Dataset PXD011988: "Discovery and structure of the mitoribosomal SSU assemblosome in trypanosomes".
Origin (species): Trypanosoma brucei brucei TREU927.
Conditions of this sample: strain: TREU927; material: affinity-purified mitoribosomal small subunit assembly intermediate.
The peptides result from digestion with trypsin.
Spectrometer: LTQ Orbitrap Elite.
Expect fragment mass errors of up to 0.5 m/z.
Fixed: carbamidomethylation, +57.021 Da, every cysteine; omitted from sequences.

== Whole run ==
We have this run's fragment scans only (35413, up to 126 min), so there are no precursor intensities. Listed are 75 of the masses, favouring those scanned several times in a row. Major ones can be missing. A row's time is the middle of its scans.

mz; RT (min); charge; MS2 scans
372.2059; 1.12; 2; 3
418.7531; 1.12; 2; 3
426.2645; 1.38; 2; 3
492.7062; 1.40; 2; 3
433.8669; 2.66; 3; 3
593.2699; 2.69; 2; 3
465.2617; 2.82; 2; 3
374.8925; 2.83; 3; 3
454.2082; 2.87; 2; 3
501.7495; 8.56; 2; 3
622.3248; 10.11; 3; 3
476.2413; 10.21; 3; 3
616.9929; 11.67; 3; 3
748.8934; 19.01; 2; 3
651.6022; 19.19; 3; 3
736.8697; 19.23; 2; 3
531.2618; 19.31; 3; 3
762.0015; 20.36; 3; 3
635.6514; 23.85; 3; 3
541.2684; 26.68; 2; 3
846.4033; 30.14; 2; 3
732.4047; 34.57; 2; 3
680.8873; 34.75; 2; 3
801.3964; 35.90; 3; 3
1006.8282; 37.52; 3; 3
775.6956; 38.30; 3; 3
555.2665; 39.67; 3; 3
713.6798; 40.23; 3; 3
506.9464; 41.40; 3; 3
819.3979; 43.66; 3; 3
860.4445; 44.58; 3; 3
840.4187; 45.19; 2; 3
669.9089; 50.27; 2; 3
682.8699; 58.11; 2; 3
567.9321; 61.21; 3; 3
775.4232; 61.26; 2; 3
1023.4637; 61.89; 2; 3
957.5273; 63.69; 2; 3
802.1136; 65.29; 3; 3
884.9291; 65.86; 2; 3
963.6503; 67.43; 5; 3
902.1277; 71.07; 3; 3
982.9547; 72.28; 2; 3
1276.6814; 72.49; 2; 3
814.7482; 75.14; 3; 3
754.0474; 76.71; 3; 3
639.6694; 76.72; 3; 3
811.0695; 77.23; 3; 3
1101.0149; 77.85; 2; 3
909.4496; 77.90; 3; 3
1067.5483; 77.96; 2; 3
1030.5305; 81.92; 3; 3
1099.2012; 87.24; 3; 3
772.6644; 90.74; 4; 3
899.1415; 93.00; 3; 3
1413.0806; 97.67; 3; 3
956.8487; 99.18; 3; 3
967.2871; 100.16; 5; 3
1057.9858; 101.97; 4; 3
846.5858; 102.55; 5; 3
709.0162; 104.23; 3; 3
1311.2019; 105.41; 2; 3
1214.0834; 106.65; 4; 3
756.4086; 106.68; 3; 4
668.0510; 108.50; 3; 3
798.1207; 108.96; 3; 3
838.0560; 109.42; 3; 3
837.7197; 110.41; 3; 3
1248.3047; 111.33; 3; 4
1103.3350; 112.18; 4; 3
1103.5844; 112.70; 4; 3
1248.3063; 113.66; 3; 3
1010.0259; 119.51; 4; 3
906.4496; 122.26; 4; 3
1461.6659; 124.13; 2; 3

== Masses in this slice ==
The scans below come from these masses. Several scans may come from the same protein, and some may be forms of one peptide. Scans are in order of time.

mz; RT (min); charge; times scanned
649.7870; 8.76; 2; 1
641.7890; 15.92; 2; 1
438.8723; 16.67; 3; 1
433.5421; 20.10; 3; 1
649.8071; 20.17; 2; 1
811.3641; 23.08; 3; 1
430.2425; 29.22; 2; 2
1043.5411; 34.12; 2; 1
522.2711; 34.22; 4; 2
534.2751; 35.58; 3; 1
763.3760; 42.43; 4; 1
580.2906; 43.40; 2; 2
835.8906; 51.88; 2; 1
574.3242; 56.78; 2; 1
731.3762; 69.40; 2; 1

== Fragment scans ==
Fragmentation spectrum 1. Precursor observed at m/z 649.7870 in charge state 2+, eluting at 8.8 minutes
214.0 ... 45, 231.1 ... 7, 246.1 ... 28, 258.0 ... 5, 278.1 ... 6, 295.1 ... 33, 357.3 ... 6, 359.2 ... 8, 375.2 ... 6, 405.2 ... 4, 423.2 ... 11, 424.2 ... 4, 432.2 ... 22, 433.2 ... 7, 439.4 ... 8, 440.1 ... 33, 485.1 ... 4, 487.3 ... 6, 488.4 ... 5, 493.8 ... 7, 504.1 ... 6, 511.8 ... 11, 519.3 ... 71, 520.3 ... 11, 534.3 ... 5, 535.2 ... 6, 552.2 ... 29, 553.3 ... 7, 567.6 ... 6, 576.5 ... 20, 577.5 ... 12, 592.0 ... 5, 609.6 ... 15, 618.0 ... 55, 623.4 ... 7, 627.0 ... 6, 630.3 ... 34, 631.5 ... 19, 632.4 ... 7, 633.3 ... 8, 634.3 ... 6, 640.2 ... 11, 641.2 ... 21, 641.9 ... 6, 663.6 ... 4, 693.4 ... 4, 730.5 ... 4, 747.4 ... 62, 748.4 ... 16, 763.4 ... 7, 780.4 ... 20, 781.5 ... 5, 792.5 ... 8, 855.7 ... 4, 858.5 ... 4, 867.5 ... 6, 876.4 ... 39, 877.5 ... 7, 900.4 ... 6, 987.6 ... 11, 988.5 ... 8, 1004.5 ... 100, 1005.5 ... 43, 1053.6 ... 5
Explained peaks:
y2	246.1
y3	375.2
y4	432.2
y5	519.3
y7	747.4
y8	876.4
y9	1004.5
y10 2+	576.5
b2	295.1
b3	423.2
b4	552.2
b6	780.4
b9	1053.6
y3-H2O	357.3
y7-NH3	730.5
y8-H2O	858.5
y9-NH3	987.6
b2-NH3	278.1
b3-H2O	405.2
b4-H2O	534.3
b4-NH3	535.2
b5-H2O	633.3
b6-NH3	763.4
a5	623.4
b3 isotope	424.2
y4 isotope	433.2
y5 isotope	520.3
b4 isotope	553.3
y7 isotope	748.4
b6 isotope	781.5
y8 isotope	877.5
y9-NH3 isotope	988.5
y9 isotope	1005.5
Proposed sequence: FM(ox)QEVESGEAR - 99%
From: Uncharacterized protein (Tb11.01.2340, Q383M2)

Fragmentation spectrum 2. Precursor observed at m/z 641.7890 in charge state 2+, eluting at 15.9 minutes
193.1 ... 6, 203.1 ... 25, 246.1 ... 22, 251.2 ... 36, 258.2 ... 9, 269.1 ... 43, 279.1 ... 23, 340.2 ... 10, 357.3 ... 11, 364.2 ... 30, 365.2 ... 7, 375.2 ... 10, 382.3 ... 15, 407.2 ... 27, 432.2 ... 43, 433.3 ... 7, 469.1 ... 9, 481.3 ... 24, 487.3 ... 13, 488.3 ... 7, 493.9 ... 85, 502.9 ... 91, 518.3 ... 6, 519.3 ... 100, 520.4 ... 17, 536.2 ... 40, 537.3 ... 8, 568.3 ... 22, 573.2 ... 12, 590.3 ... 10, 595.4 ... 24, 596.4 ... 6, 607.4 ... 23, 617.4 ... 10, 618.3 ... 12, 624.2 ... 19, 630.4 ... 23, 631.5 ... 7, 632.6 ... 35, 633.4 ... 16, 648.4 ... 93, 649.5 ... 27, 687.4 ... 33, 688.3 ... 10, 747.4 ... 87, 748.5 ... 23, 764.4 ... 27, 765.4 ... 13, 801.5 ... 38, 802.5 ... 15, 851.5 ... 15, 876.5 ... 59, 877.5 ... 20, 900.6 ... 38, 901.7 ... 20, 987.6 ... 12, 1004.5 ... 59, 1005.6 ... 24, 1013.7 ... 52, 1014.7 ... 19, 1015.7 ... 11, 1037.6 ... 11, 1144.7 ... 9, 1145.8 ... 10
Against scan 1, this peptide measures about 16.00 Da lighter. Shared peaks include scan 1's y2, y3, y4, y5, y7, y8 and y9. Shifted by that mass: that scan's b2 to 279.1, b3 to 407.2, b4 to 536.2, b6 to 764.4, b9 to 1037.6.
Explained peaks:
y2	246.1
y3	375.2
y4	432.2
y5	519.3
y6	648.4
y7	747.4
y8	876.5
y9	1004.5
y9 2+	502.9
y10 2+	568.3
b2	279.1
b3	407.2
b4	536.2
b6	764.4
b7	851.5
b9	1037.6
y3-H2O	357.3
y6-H2O	630.4
b4-H2O	518.3
b5-H2O	617.4
b5-NH3	618.3
a2	251.2
p-H2O 2+	632.6
y4 isotope	433.3
y5 isotope	520.4
b4 isotope	537.3
y6-H2O isotope	631.5
y6 isotope	649.5
y7 isotope	748.5
b6 isotope	765.4
y8 isotope	877.5
y9 isotope	1005.6
Proposed sequence: FMQEVESGEAR - 99%
From: Uncharacterized protein (Tb11.01.2340, Q383M2)

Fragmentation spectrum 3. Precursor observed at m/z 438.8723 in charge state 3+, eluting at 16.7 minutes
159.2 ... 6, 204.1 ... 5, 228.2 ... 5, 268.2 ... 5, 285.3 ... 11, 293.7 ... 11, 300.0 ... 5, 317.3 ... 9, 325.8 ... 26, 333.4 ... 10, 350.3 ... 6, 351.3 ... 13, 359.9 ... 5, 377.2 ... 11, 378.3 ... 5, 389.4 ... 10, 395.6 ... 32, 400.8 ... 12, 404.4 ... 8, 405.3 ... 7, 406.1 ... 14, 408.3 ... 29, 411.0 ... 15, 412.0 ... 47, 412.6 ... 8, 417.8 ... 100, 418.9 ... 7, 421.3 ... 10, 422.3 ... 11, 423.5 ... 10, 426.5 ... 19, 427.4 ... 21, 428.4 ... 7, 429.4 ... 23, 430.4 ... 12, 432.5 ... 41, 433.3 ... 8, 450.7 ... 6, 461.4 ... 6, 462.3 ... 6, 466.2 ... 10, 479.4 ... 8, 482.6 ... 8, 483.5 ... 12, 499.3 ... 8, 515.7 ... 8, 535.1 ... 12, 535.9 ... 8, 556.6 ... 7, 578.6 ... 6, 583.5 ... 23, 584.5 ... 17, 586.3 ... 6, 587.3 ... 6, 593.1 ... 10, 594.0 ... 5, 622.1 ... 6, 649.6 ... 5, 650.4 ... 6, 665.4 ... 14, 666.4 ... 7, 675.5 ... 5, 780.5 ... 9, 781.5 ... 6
Explained peaks:
y3	351.3
y4	479.4
y5	665.4
y6	780.5
y8 2+	515.7
b2	285.3
b3	422.3
b5	650.4
b5 2+	325.8
y4-H2O	461.4
y4-NH3	462.3
y5 2+ or y3-H2O	333.4
immonium W	159.2
y5 isotope	666.4
y6 isotope	781.5
Proposed sequence: M(ox)HHLDWQFGK - 99%
From: Uncharacterized protein (Tb11.01.2340, Q383M2)

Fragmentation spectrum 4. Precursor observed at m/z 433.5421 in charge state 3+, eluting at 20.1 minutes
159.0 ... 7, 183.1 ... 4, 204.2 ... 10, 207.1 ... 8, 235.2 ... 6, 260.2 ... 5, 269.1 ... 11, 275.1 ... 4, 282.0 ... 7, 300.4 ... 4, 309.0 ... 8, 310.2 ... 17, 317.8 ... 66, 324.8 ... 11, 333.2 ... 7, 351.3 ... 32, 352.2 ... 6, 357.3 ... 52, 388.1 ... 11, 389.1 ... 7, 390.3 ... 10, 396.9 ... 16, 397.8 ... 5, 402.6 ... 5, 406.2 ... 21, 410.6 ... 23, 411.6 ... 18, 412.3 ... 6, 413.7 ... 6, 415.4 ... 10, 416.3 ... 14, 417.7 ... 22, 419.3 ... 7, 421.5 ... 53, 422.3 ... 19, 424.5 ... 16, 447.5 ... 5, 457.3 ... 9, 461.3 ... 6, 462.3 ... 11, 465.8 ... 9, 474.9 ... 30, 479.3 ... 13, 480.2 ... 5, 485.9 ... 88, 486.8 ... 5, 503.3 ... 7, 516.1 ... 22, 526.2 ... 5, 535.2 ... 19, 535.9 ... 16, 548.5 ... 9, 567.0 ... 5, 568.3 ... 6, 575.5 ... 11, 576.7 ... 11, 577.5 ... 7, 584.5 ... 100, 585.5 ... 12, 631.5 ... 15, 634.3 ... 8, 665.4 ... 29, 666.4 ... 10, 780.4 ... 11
Against scan 3, the neutral mass is about 15.99 Da lighter. The peaks in common include that scan's y3, y4, y5, y6 and y8 2+. Moved by the same mass, divided by the ion's charge: that scan's b2 to 269.1, b3 to 406.2, b5 to 634.3, b5 2+ to 317.8.
Explained peaks:
y2	204.2
y3	351.3
y4	479.3
y5	665.4
y6	780.4
y8 2+	516.1
y9 2+	584.5
b2	269.1
b3	406.2
b4 2+	260.2
b5	634.3
b5 2+	317.8
b6 2+	410.6
b7 2+	474.9
b8 2+	548.5
b9 2+	576.7
y4-H2O	461.3
b3-H2O	388.1
b7-H2O 2+	465.8
immonium W	159.0
y3 isotope	352.2
y4 isotope	480.2
y5 isotope	666.4
Proposed sequence: MHHLDWQFGK - 99%
From: Uncharacterized protein (Tb11.01.2340, Q383M2)

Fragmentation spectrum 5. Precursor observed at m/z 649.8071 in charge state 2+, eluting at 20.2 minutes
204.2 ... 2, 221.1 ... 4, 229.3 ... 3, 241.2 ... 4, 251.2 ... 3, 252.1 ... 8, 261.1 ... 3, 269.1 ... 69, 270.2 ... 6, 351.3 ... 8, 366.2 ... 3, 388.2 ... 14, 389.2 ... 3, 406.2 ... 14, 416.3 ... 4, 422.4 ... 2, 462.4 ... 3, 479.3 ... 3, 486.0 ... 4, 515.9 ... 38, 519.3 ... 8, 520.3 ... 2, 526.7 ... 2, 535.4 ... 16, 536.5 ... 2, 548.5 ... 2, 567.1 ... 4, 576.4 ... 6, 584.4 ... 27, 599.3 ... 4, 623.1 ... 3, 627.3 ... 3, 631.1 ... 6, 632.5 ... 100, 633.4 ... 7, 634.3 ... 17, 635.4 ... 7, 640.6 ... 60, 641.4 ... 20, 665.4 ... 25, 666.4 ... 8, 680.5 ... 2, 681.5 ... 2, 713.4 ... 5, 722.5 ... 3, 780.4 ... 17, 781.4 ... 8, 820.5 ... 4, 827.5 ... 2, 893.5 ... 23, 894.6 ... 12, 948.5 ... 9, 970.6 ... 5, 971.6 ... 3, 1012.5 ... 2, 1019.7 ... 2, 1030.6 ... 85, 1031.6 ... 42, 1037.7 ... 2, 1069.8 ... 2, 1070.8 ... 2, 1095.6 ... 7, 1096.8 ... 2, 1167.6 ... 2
The same neutral mass as scan 4, at another charge and at about the same time. Recurring here: that scan's b5, y2, y3, y4, y5, y6, y8 2+ and y9 2+.
Explained peaks:
y2	204.2
y3	351.3
y4	479.3
y5	665.4
y6	780.4
y7	893.5
y8	1030.6
y8 2+	515.9
y9	1167.6
y9 2+	584.4
b2	269.1
b3	406.2
b4	519.3
b5	634.3
b6	820.5
b7	948.5
b8	1095.6
y4-NH3	462.4
y8-H2O	1012.5
b2-H2O	251.2
b3-H2O	388.2
a2	241.2
p-H2O 2+	640.6
b4 isotope	520.3
b5 isotope	635.4
y5 isotope	666.4
y6 isotope	781.4
y7 isotope	894.6
y8 isotope	1031.6
b8 isotope	1096.8
Proposed sequence: MHHLDWQFGK - 99%
From: Uncharacterized protein (Tb11.01.2340, Q383M2)

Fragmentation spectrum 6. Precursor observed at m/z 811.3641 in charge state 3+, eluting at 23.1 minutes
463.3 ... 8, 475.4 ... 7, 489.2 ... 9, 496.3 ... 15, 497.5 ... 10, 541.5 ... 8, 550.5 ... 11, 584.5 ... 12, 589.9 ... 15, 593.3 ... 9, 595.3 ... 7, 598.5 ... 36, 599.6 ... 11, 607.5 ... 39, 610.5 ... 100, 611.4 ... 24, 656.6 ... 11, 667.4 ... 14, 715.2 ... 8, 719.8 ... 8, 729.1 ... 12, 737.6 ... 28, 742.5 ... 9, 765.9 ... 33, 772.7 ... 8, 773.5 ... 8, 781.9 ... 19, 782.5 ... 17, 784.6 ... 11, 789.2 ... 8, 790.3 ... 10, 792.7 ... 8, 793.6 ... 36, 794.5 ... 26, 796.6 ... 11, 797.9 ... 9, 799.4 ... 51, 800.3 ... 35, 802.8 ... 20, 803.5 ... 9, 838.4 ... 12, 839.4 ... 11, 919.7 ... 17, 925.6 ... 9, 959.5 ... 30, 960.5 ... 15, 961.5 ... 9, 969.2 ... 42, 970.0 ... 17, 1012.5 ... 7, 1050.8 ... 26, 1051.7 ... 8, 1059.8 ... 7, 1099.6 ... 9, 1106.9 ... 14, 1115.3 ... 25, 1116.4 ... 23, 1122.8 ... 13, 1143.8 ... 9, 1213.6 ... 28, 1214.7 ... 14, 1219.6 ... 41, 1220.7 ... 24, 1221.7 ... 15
Explained peaks:
y4	496.3
y5	595.3
y6	742.5
y7	799.4
y8	959.5
y10	1219.6
y11 2+	667.4
y14 2+	797.9
y19 2+	1059.8
b8	838.4
b9	925.6
b9 2+	463.3
b10	1012.5
b11	1099.6
b11 2+	550.5
b12	1213.6
b12 2+	607.5
b14 2+	737.6
b17 2+	919.7
b18 2+	969.2
b6-NH3	593.3
b11-H2O 2+	541.5
b12-H2O 2+	598.5
b6 or y10 2+	610.5
b19 2+ or y19-H2O 2+	1050.8
b21 2+ or y21-H2O 2+	1143.8
y8 isotope	960.5
b12 isotope	1214.7
y10 isotope	1220.7
Proposed sequence: KGESHAEVSSSNPYCGFVYEGK - 99%
From: DRBM domain-containing protein (Tb11.03.0900, Q387M7)

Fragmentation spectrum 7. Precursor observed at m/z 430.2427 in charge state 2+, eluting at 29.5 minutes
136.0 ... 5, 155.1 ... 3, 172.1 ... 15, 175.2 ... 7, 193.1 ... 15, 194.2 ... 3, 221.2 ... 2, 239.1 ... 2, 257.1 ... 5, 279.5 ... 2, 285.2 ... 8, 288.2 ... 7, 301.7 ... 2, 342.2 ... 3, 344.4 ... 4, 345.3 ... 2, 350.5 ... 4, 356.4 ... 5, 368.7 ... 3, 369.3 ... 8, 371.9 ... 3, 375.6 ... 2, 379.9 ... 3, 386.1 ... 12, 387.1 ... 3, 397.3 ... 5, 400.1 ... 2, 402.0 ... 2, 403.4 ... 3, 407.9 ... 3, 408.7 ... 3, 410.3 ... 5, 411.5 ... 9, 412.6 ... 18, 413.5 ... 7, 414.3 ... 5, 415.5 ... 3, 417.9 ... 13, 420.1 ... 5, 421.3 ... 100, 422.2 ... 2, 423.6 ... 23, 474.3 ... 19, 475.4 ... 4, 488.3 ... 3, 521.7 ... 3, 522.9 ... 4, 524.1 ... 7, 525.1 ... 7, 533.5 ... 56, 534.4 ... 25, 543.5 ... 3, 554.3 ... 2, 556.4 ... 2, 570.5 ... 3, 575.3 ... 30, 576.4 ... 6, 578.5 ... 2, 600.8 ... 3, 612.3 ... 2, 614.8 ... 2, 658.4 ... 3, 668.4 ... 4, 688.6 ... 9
Explained peaks:
y1	175.2
y3	474.3
y4	575.3
y5	688.6
b2	172.1
b3	285.2
b4	386.1
b2-NH3	155.1
b4-NH3	369.3
b5-H2O	554.3
b6-NH3	668.4
a3	257.1
p-H2O 2+	421.3
b4 isotope	387.1
y3 isotope	475.4
y4 isotope	576.4
Proposed sequence: GNLTWLR - 99%
From: Uncharacterized protein (Tb11.01.2340, Q383M2)

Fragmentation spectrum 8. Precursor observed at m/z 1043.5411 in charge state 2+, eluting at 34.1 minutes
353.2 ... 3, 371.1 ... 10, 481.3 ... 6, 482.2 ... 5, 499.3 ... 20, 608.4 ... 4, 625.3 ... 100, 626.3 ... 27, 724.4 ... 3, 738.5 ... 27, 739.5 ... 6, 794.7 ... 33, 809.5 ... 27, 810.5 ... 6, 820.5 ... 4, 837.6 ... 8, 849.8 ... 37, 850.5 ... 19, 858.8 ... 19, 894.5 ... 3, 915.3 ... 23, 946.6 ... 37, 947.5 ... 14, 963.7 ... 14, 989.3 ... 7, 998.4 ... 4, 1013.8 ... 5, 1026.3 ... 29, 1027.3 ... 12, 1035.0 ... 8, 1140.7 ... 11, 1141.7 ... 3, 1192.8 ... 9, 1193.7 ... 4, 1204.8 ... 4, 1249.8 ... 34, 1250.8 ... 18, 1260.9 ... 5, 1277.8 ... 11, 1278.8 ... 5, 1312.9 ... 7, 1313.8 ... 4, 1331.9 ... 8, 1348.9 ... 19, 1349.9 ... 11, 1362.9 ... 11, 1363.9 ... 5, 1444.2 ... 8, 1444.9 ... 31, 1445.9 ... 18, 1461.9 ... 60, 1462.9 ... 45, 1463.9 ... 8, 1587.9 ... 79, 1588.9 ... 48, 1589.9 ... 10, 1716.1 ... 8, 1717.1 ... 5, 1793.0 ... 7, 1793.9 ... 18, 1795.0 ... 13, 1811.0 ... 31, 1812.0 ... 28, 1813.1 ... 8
Explained peaks:
y5	625.3
y6	738.5
y7	809.5
y8	946.6
y10	1192.8
y11	1249.8
y12	1362.9
y14	1587.9
y14 2+	794.7
y15	1716.1
y15 2+	858.8
y16 2+	915.3
y17 2+	963.7
b3	371.1
b4	499.3
b6	724.4
b7	837.6
b8	894.5
b10	1140.7
b11	1277.8
b12	1348.9
b13	1461.9
b16	1811.0
y5-NH3	608.4
b3-H2O	353.2
b4-H2O	481.3
b7-NH3	820.5
b12-NH3	1331.9
b13-NH3	1444.9
b16-H2O	1793.0
b16-NH3	1793.9
y5 isotope	626.3
y6 isotope	739.5
y7 isotope	810.5
y8 isotope	947.5
b10 isotope	1141.7
y10 isotope	1193.7
y11 isotope	1250.8
b11 isotope	1278.8
b12 isotope	1349.9
y12 isotope	1363.9
b13-NH3 isotope	1445.9
b13 isotope	1462.9
y14 isotope	1588.9
y15 isotope	1717.1
b16-NH3 isotope	1795.0
Proposed sequence: CPIQPQLGFVHALPHDTR - 90%
From: Uncharacterized protein (Tb11.01.2340, Q383M2)

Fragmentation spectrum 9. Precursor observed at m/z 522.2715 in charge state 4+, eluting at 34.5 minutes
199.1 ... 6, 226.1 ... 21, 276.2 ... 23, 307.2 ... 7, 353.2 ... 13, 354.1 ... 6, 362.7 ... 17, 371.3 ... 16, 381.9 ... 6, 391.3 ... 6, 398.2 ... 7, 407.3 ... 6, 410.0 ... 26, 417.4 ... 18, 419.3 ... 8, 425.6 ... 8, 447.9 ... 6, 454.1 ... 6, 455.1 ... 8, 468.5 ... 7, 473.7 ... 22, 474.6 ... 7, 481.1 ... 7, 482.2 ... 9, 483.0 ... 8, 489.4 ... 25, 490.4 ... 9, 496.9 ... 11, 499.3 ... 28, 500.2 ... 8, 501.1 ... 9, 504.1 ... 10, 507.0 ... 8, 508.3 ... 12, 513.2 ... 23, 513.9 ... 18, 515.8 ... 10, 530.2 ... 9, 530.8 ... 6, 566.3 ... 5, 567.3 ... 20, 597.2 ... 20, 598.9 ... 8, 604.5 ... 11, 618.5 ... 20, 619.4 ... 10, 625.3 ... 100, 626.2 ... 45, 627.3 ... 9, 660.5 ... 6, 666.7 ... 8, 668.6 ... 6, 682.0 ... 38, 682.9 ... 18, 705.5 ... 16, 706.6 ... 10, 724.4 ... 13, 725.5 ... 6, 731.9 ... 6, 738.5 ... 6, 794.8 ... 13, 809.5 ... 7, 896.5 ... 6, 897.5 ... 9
The same neutral mass as scan 8, at another charge and at about the same time. Shared peaks include that scan's b3, b4, b6, y5, y6, y7 and y14 2+.
Explained peaks:
y2	276.2
y3	391.3
y5	625.3
y6	738.5
y7	809.5
y10 2+	597.2
y12 2+	682.0
y14 2+	794.8
b3	371.3
b4	499.3
b6	724.4
b4 isotope	500.2
y5 isotope	626.2
b6 isotope	725.5
Proposed sequence: CPIQPQLGFVHALPHDTR - 99%
From: Uncharacterized protein (Tb11.01.2340, Q383M2)

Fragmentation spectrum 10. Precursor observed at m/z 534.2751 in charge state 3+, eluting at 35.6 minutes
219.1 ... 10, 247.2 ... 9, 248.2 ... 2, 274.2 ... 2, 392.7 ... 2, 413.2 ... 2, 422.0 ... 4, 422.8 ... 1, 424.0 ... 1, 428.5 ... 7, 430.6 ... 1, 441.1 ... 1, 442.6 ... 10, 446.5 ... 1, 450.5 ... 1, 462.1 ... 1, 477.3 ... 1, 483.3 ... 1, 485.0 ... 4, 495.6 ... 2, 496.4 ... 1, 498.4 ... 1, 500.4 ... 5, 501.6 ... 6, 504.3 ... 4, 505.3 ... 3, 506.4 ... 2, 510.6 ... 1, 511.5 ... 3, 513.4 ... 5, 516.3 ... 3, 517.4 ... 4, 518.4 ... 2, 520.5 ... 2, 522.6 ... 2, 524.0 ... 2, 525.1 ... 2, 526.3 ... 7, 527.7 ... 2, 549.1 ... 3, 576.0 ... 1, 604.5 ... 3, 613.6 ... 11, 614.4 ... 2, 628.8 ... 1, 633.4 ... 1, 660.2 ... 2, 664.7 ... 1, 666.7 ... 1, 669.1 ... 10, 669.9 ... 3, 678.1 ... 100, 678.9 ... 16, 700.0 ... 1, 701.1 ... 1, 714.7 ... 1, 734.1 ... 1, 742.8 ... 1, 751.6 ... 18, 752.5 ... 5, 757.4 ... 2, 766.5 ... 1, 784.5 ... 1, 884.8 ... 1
Explained peaks:
y4	500.4
y7 2+	428.5
y8 2+	485.0
y9 2+	549.1
y10 2+	613.6
y11 2+	678.1
y12 2+	751.6
b2	247.2
y10-H2O 2+	604.5
y11-H2O 2+	669.1
a2	219.1
Proposed sequence: VFEEQLAFHPEVR - 99%
From: DRBM domain-containing protein (Tb11.03.0900, Q387M7)

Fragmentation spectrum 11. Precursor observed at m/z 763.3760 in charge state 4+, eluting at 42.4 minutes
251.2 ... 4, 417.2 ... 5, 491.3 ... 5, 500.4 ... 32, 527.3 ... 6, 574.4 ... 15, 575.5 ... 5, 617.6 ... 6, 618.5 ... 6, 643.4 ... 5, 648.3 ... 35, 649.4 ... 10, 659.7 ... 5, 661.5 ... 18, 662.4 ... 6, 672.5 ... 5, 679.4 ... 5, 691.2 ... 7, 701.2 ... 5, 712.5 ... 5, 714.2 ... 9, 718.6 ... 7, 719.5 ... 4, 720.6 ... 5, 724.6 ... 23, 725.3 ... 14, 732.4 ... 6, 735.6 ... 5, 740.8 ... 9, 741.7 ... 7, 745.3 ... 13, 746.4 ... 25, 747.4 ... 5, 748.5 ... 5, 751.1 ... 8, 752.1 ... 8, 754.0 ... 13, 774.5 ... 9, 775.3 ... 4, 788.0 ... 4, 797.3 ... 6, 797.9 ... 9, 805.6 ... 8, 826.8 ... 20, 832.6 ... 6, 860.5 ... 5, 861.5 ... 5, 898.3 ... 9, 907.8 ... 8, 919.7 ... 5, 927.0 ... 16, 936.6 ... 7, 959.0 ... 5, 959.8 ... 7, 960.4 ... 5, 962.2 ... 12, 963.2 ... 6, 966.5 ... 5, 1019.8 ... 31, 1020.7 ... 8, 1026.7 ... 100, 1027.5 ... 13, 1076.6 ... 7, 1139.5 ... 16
Explained peaks:
y6	574.4
y7	661.5
y8	774.5
b15 2+	832.6
b16 2+	898.3
b18 2+	962.2
b19 2+	1026.7
b21 2+	1139.5
b23 3+	826.8
b26 3+	907.8
y7-H2O	643.4
b6-H2O	725.3
y10 2+ or y5-NH3	500.4
y6 isotope	575.5
y7 isotope	662.4
y8 isotope	775.3
Proposed sequence: VFVEHMQSDSHPLGVMGAEPQISGSVGVR - 90%
From: DRBM domain-containing protein (Tb11.03.0900, Q387M7)

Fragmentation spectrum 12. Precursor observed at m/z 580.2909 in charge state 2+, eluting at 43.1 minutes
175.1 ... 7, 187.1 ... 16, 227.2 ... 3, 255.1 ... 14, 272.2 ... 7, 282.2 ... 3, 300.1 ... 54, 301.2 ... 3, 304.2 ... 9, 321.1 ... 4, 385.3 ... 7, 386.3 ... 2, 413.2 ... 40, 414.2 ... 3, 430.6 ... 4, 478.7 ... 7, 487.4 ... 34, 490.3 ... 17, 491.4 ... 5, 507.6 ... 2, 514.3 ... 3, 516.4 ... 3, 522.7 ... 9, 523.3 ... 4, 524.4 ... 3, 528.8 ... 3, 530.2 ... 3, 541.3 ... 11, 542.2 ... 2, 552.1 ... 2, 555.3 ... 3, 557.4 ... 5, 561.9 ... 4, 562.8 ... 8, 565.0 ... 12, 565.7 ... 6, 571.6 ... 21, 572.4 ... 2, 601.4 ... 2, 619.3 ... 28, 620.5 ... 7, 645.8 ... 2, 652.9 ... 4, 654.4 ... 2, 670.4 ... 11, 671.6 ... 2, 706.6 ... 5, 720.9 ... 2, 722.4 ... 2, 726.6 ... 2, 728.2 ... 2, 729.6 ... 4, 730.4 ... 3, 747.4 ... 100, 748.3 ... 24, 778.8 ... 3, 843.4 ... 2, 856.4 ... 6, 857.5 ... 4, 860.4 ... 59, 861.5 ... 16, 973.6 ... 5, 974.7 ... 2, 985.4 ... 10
Explained peaks:
y1	175.1
y2	304.2
y3	490.3
y4	619.3
y5	747.4
y6	860.4
y7	973.6
y7 2+	487.4
y8 2+	522.7
b2	187.1
b3	300.1
b4	413.2
b5	541.3
b6	670.4
b7	856.4
b8	985.4
y6-NH3	843.4
b3-H2O	282.2
b5-H2O	523.3
a3	272.2
a4	385.3
p-H2O 2+	571.6
b4 isotope	414.2
y3 isotope	491.4
b5 isotope	542.2
y4 isotope	620.5
y5 isotope	748.3
y6 isotope	861.5
y7 isotope	974.7
Proposed sequence: DALLQEWER - 99%
From: Uncharacterized protein (Tb11.01.2340, Q383M2)

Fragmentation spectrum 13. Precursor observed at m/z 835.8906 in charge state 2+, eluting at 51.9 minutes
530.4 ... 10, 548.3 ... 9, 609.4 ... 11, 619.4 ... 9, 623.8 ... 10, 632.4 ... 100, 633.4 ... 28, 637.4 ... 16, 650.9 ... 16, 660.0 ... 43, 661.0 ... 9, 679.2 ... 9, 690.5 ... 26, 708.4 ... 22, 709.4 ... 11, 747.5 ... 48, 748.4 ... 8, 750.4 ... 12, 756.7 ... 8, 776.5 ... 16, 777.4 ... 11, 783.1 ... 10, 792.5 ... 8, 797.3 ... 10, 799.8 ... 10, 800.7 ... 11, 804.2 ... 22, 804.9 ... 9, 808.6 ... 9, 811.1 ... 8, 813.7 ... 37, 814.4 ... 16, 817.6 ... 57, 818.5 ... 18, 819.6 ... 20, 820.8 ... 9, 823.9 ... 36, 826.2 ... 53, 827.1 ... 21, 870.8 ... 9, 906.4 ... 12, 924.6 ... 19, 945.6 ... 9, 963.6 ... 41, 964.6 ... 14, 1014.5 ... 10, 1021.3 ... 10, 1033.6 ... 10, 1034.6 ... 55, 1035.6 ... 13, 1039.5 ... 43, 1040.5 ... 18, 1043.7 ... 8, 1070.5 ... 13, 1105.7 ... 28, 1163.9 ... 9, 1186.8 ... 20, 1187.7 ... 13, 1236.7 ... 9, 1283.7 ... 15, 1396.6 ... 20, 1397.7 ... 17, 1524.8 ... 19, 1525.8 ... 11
Explained peaks:
y5	632.4
y6	747.5
y8	963.6
y9	1034.6
y10	1105.7
y11	1236.7
y14 2+	792.5
b6	637.4
b7	708.4
b9	924.6
b10	1039.5
b12	1283.7
b13	1396.6
b14	1524.8
y8-H2O	945.6
b5-H2O	548.3
b6-H2O	619.4
b7-H2O	690.5
a6	609.4
y5 isotope	633.4
b7 isotope	709.4
y6 isotope	748.4
y8 isotope	964.6
y9 isotope	1035.6
b10 isotope	1040.5
b13 isotope	1397.7
b14 isotope	1525.8
Proposed sequence: SAFEMAAESDPFIQK - 99%
From: DRBM domain-containing protein (Tb11.03.0900, Q387M7)

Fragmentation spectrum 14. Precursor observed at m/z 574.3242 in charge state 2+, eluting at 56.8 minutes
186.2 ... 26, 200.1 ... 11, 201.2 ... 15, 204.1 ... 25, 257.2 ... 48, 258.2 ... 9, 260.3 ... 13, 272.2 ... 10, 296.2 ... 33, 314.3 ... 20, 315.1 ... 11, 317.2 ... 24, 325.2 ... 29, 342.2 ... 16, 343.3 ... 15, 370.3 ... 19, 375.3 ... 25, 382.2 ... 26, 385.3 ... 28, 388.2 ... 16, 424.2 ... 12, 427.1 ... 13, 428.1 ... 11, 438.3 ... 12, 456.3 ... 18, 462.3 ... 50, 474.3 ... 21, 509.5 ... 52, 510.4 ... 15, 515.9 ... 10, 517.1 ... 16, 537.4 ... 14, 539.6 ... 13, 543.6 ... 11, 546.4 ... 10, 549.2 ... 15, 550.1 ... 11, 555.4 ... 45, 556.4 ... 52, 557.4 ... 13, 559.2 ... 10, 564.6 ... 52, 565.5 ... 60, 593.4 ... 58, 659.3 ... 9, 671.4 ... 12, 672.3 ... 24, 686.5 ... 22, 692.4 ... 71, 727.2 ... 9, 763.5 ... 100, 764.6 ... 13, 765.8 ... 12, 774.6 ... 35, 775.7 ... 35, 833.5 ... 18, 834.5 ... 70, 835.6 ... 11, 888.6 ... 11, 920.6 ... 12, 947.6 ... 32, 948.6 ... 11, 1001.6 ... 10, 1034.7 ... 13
Explained peaks:
y2	260.3
y3	375.3
y4	462.3
y5	593.4
y6	692.4
y7	763.5
y7 2+	382.2
y8	834.5
y9	947.6
y10	1034.7
b2	201.2
b3	314.3
b4	385.3
b5	456.3
b6	555.4
b7	686.5
b9	888.6
b10	1001.6
b5-H2O	438.3
b6-H2O	537.4
p-H2O 2+	565.5
y7 isotope	764.6
y8 isotope	835.6
y9 isotope	948.6
Proposed sequence: LSLAAVMSDIK - 99%
From: DRBM domain-containing protein (Tb11.03.0900, Q387M7)

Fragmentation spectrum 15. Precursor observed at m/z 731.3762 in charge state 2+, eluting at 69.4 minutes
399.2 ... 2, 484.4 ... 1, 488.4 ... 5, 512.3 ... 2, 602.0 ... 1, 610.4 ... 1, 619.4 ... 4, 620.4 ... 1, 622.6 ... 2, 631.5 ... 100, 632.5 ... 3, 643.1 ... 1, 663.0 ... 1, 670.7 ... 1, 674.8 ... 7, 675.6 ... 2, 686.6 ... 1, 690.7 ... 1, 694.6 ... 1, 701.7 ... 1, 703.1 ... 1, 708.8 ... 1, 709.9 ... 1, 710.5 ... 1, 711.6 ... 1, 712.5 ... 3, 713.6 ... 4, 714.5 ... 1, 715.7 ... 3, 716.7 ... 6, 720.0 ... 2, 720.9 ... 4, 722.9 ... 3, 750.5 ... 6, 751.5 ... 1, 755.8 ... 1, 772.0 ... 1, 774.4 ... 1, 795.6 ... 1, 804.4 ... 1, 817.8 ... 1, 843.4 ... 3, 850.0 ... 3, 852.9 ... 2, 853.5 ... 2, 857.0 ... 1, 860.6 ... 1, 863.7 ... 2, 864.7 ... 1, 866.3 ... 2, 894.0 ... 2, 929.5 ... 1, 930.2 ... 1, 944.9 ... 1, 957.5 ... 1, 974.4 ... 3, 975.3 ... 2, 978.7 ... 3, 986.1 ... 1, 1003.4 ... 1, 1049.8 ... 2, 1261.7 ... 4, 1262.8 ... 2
Explained peaks:
y4	488.4
y5	619.4
y6	750.5
y7	863.7
y8	978.7
y9	1049.8
y11	1261.7
y11 2+	631.5
b7	712.5
b8	843.4
b9	974.4
y11-H2O 2+	622.6
y5 isotope	620.4
y6 isotope	751.5
y7 isotope	864.7
b9 isotope	975.3
y11 isotope	1262.8
Proposed sequence: ISPDADLMMSLLR - 99%
From: DRBM domain-containing protein (Tb11.03.0900, Q387M7)

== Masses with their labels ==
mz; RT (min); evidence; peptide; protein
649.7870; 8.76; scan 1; FM(ox)QEVESGEAR; Uncharacterized protein (Q383M2)
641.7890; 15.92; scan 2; FMQEVESGEAR; Uncharacterized protein (Q383M2)
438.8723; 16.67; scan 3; M(ox)HHLDWQFGK; Uncharacterized protein (Q383M2)
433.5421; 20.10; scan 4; MHHLDWQFGK; Uncharacterized protein (Q383M2)
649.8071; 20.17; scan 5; MHHLDWQFGK; Uncharacterized protein (Q383M2)
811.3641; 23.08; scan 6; KGESHAEVSSSNPYCGFVYEGK; DRBM domain-containing protein (Q387M7)
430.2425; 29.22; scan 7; GNLTWLR; Uncharacterized protein (Q383M2)
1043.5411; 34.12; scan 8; CPIQPQLGFVHALPHDTR; Uncharacterized protein (Q383M2)
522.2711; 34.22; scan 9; CPIQPQLGFVHALPHDTR; Uncharacterized protein (Q383M2)
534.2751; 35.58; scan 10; VFEEQLAFHPEVR; DRBM domain-containing protein (Q387M7)
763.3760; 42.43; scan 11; VFVEHMQSDSHPLGVMGAEPQISGSVGVR; DRBM domain-containing protein (Q387M7)
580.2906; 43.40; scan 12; DALLQEWER; Uncharacterized protein (Q383M2)
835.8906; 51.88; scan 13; SAFEMAAESDPFIQK; DRBM domain-containing protein (Q387M7)
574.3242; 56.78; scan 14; LSLAAVMSDIK; DRBM domain-containing protein (Q387M7)
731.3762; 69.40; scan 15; ISPDADLMMSLLR; DRBM domain-containing protein (Q387M7)

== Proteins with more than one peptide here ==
- Scans 1, 2, 3, 4, 5, 7, 8, 9 and 12: 5 peptides of Uncharacterized protein (Tb11.01.2340, Q383M2). These scans cover residues 244-280, 293-299 and 310-320 of its 333 residues.
- Scans 6, 10, 11, 13, 14 and 15: 6 peptides of DRBM domain-containing protein (Tb11.03.0900, Q387M7). These scans cover residues 59-69, 432-444, 585-599, 819-847, 911-923 and 1027-1048 of its 1051 residues.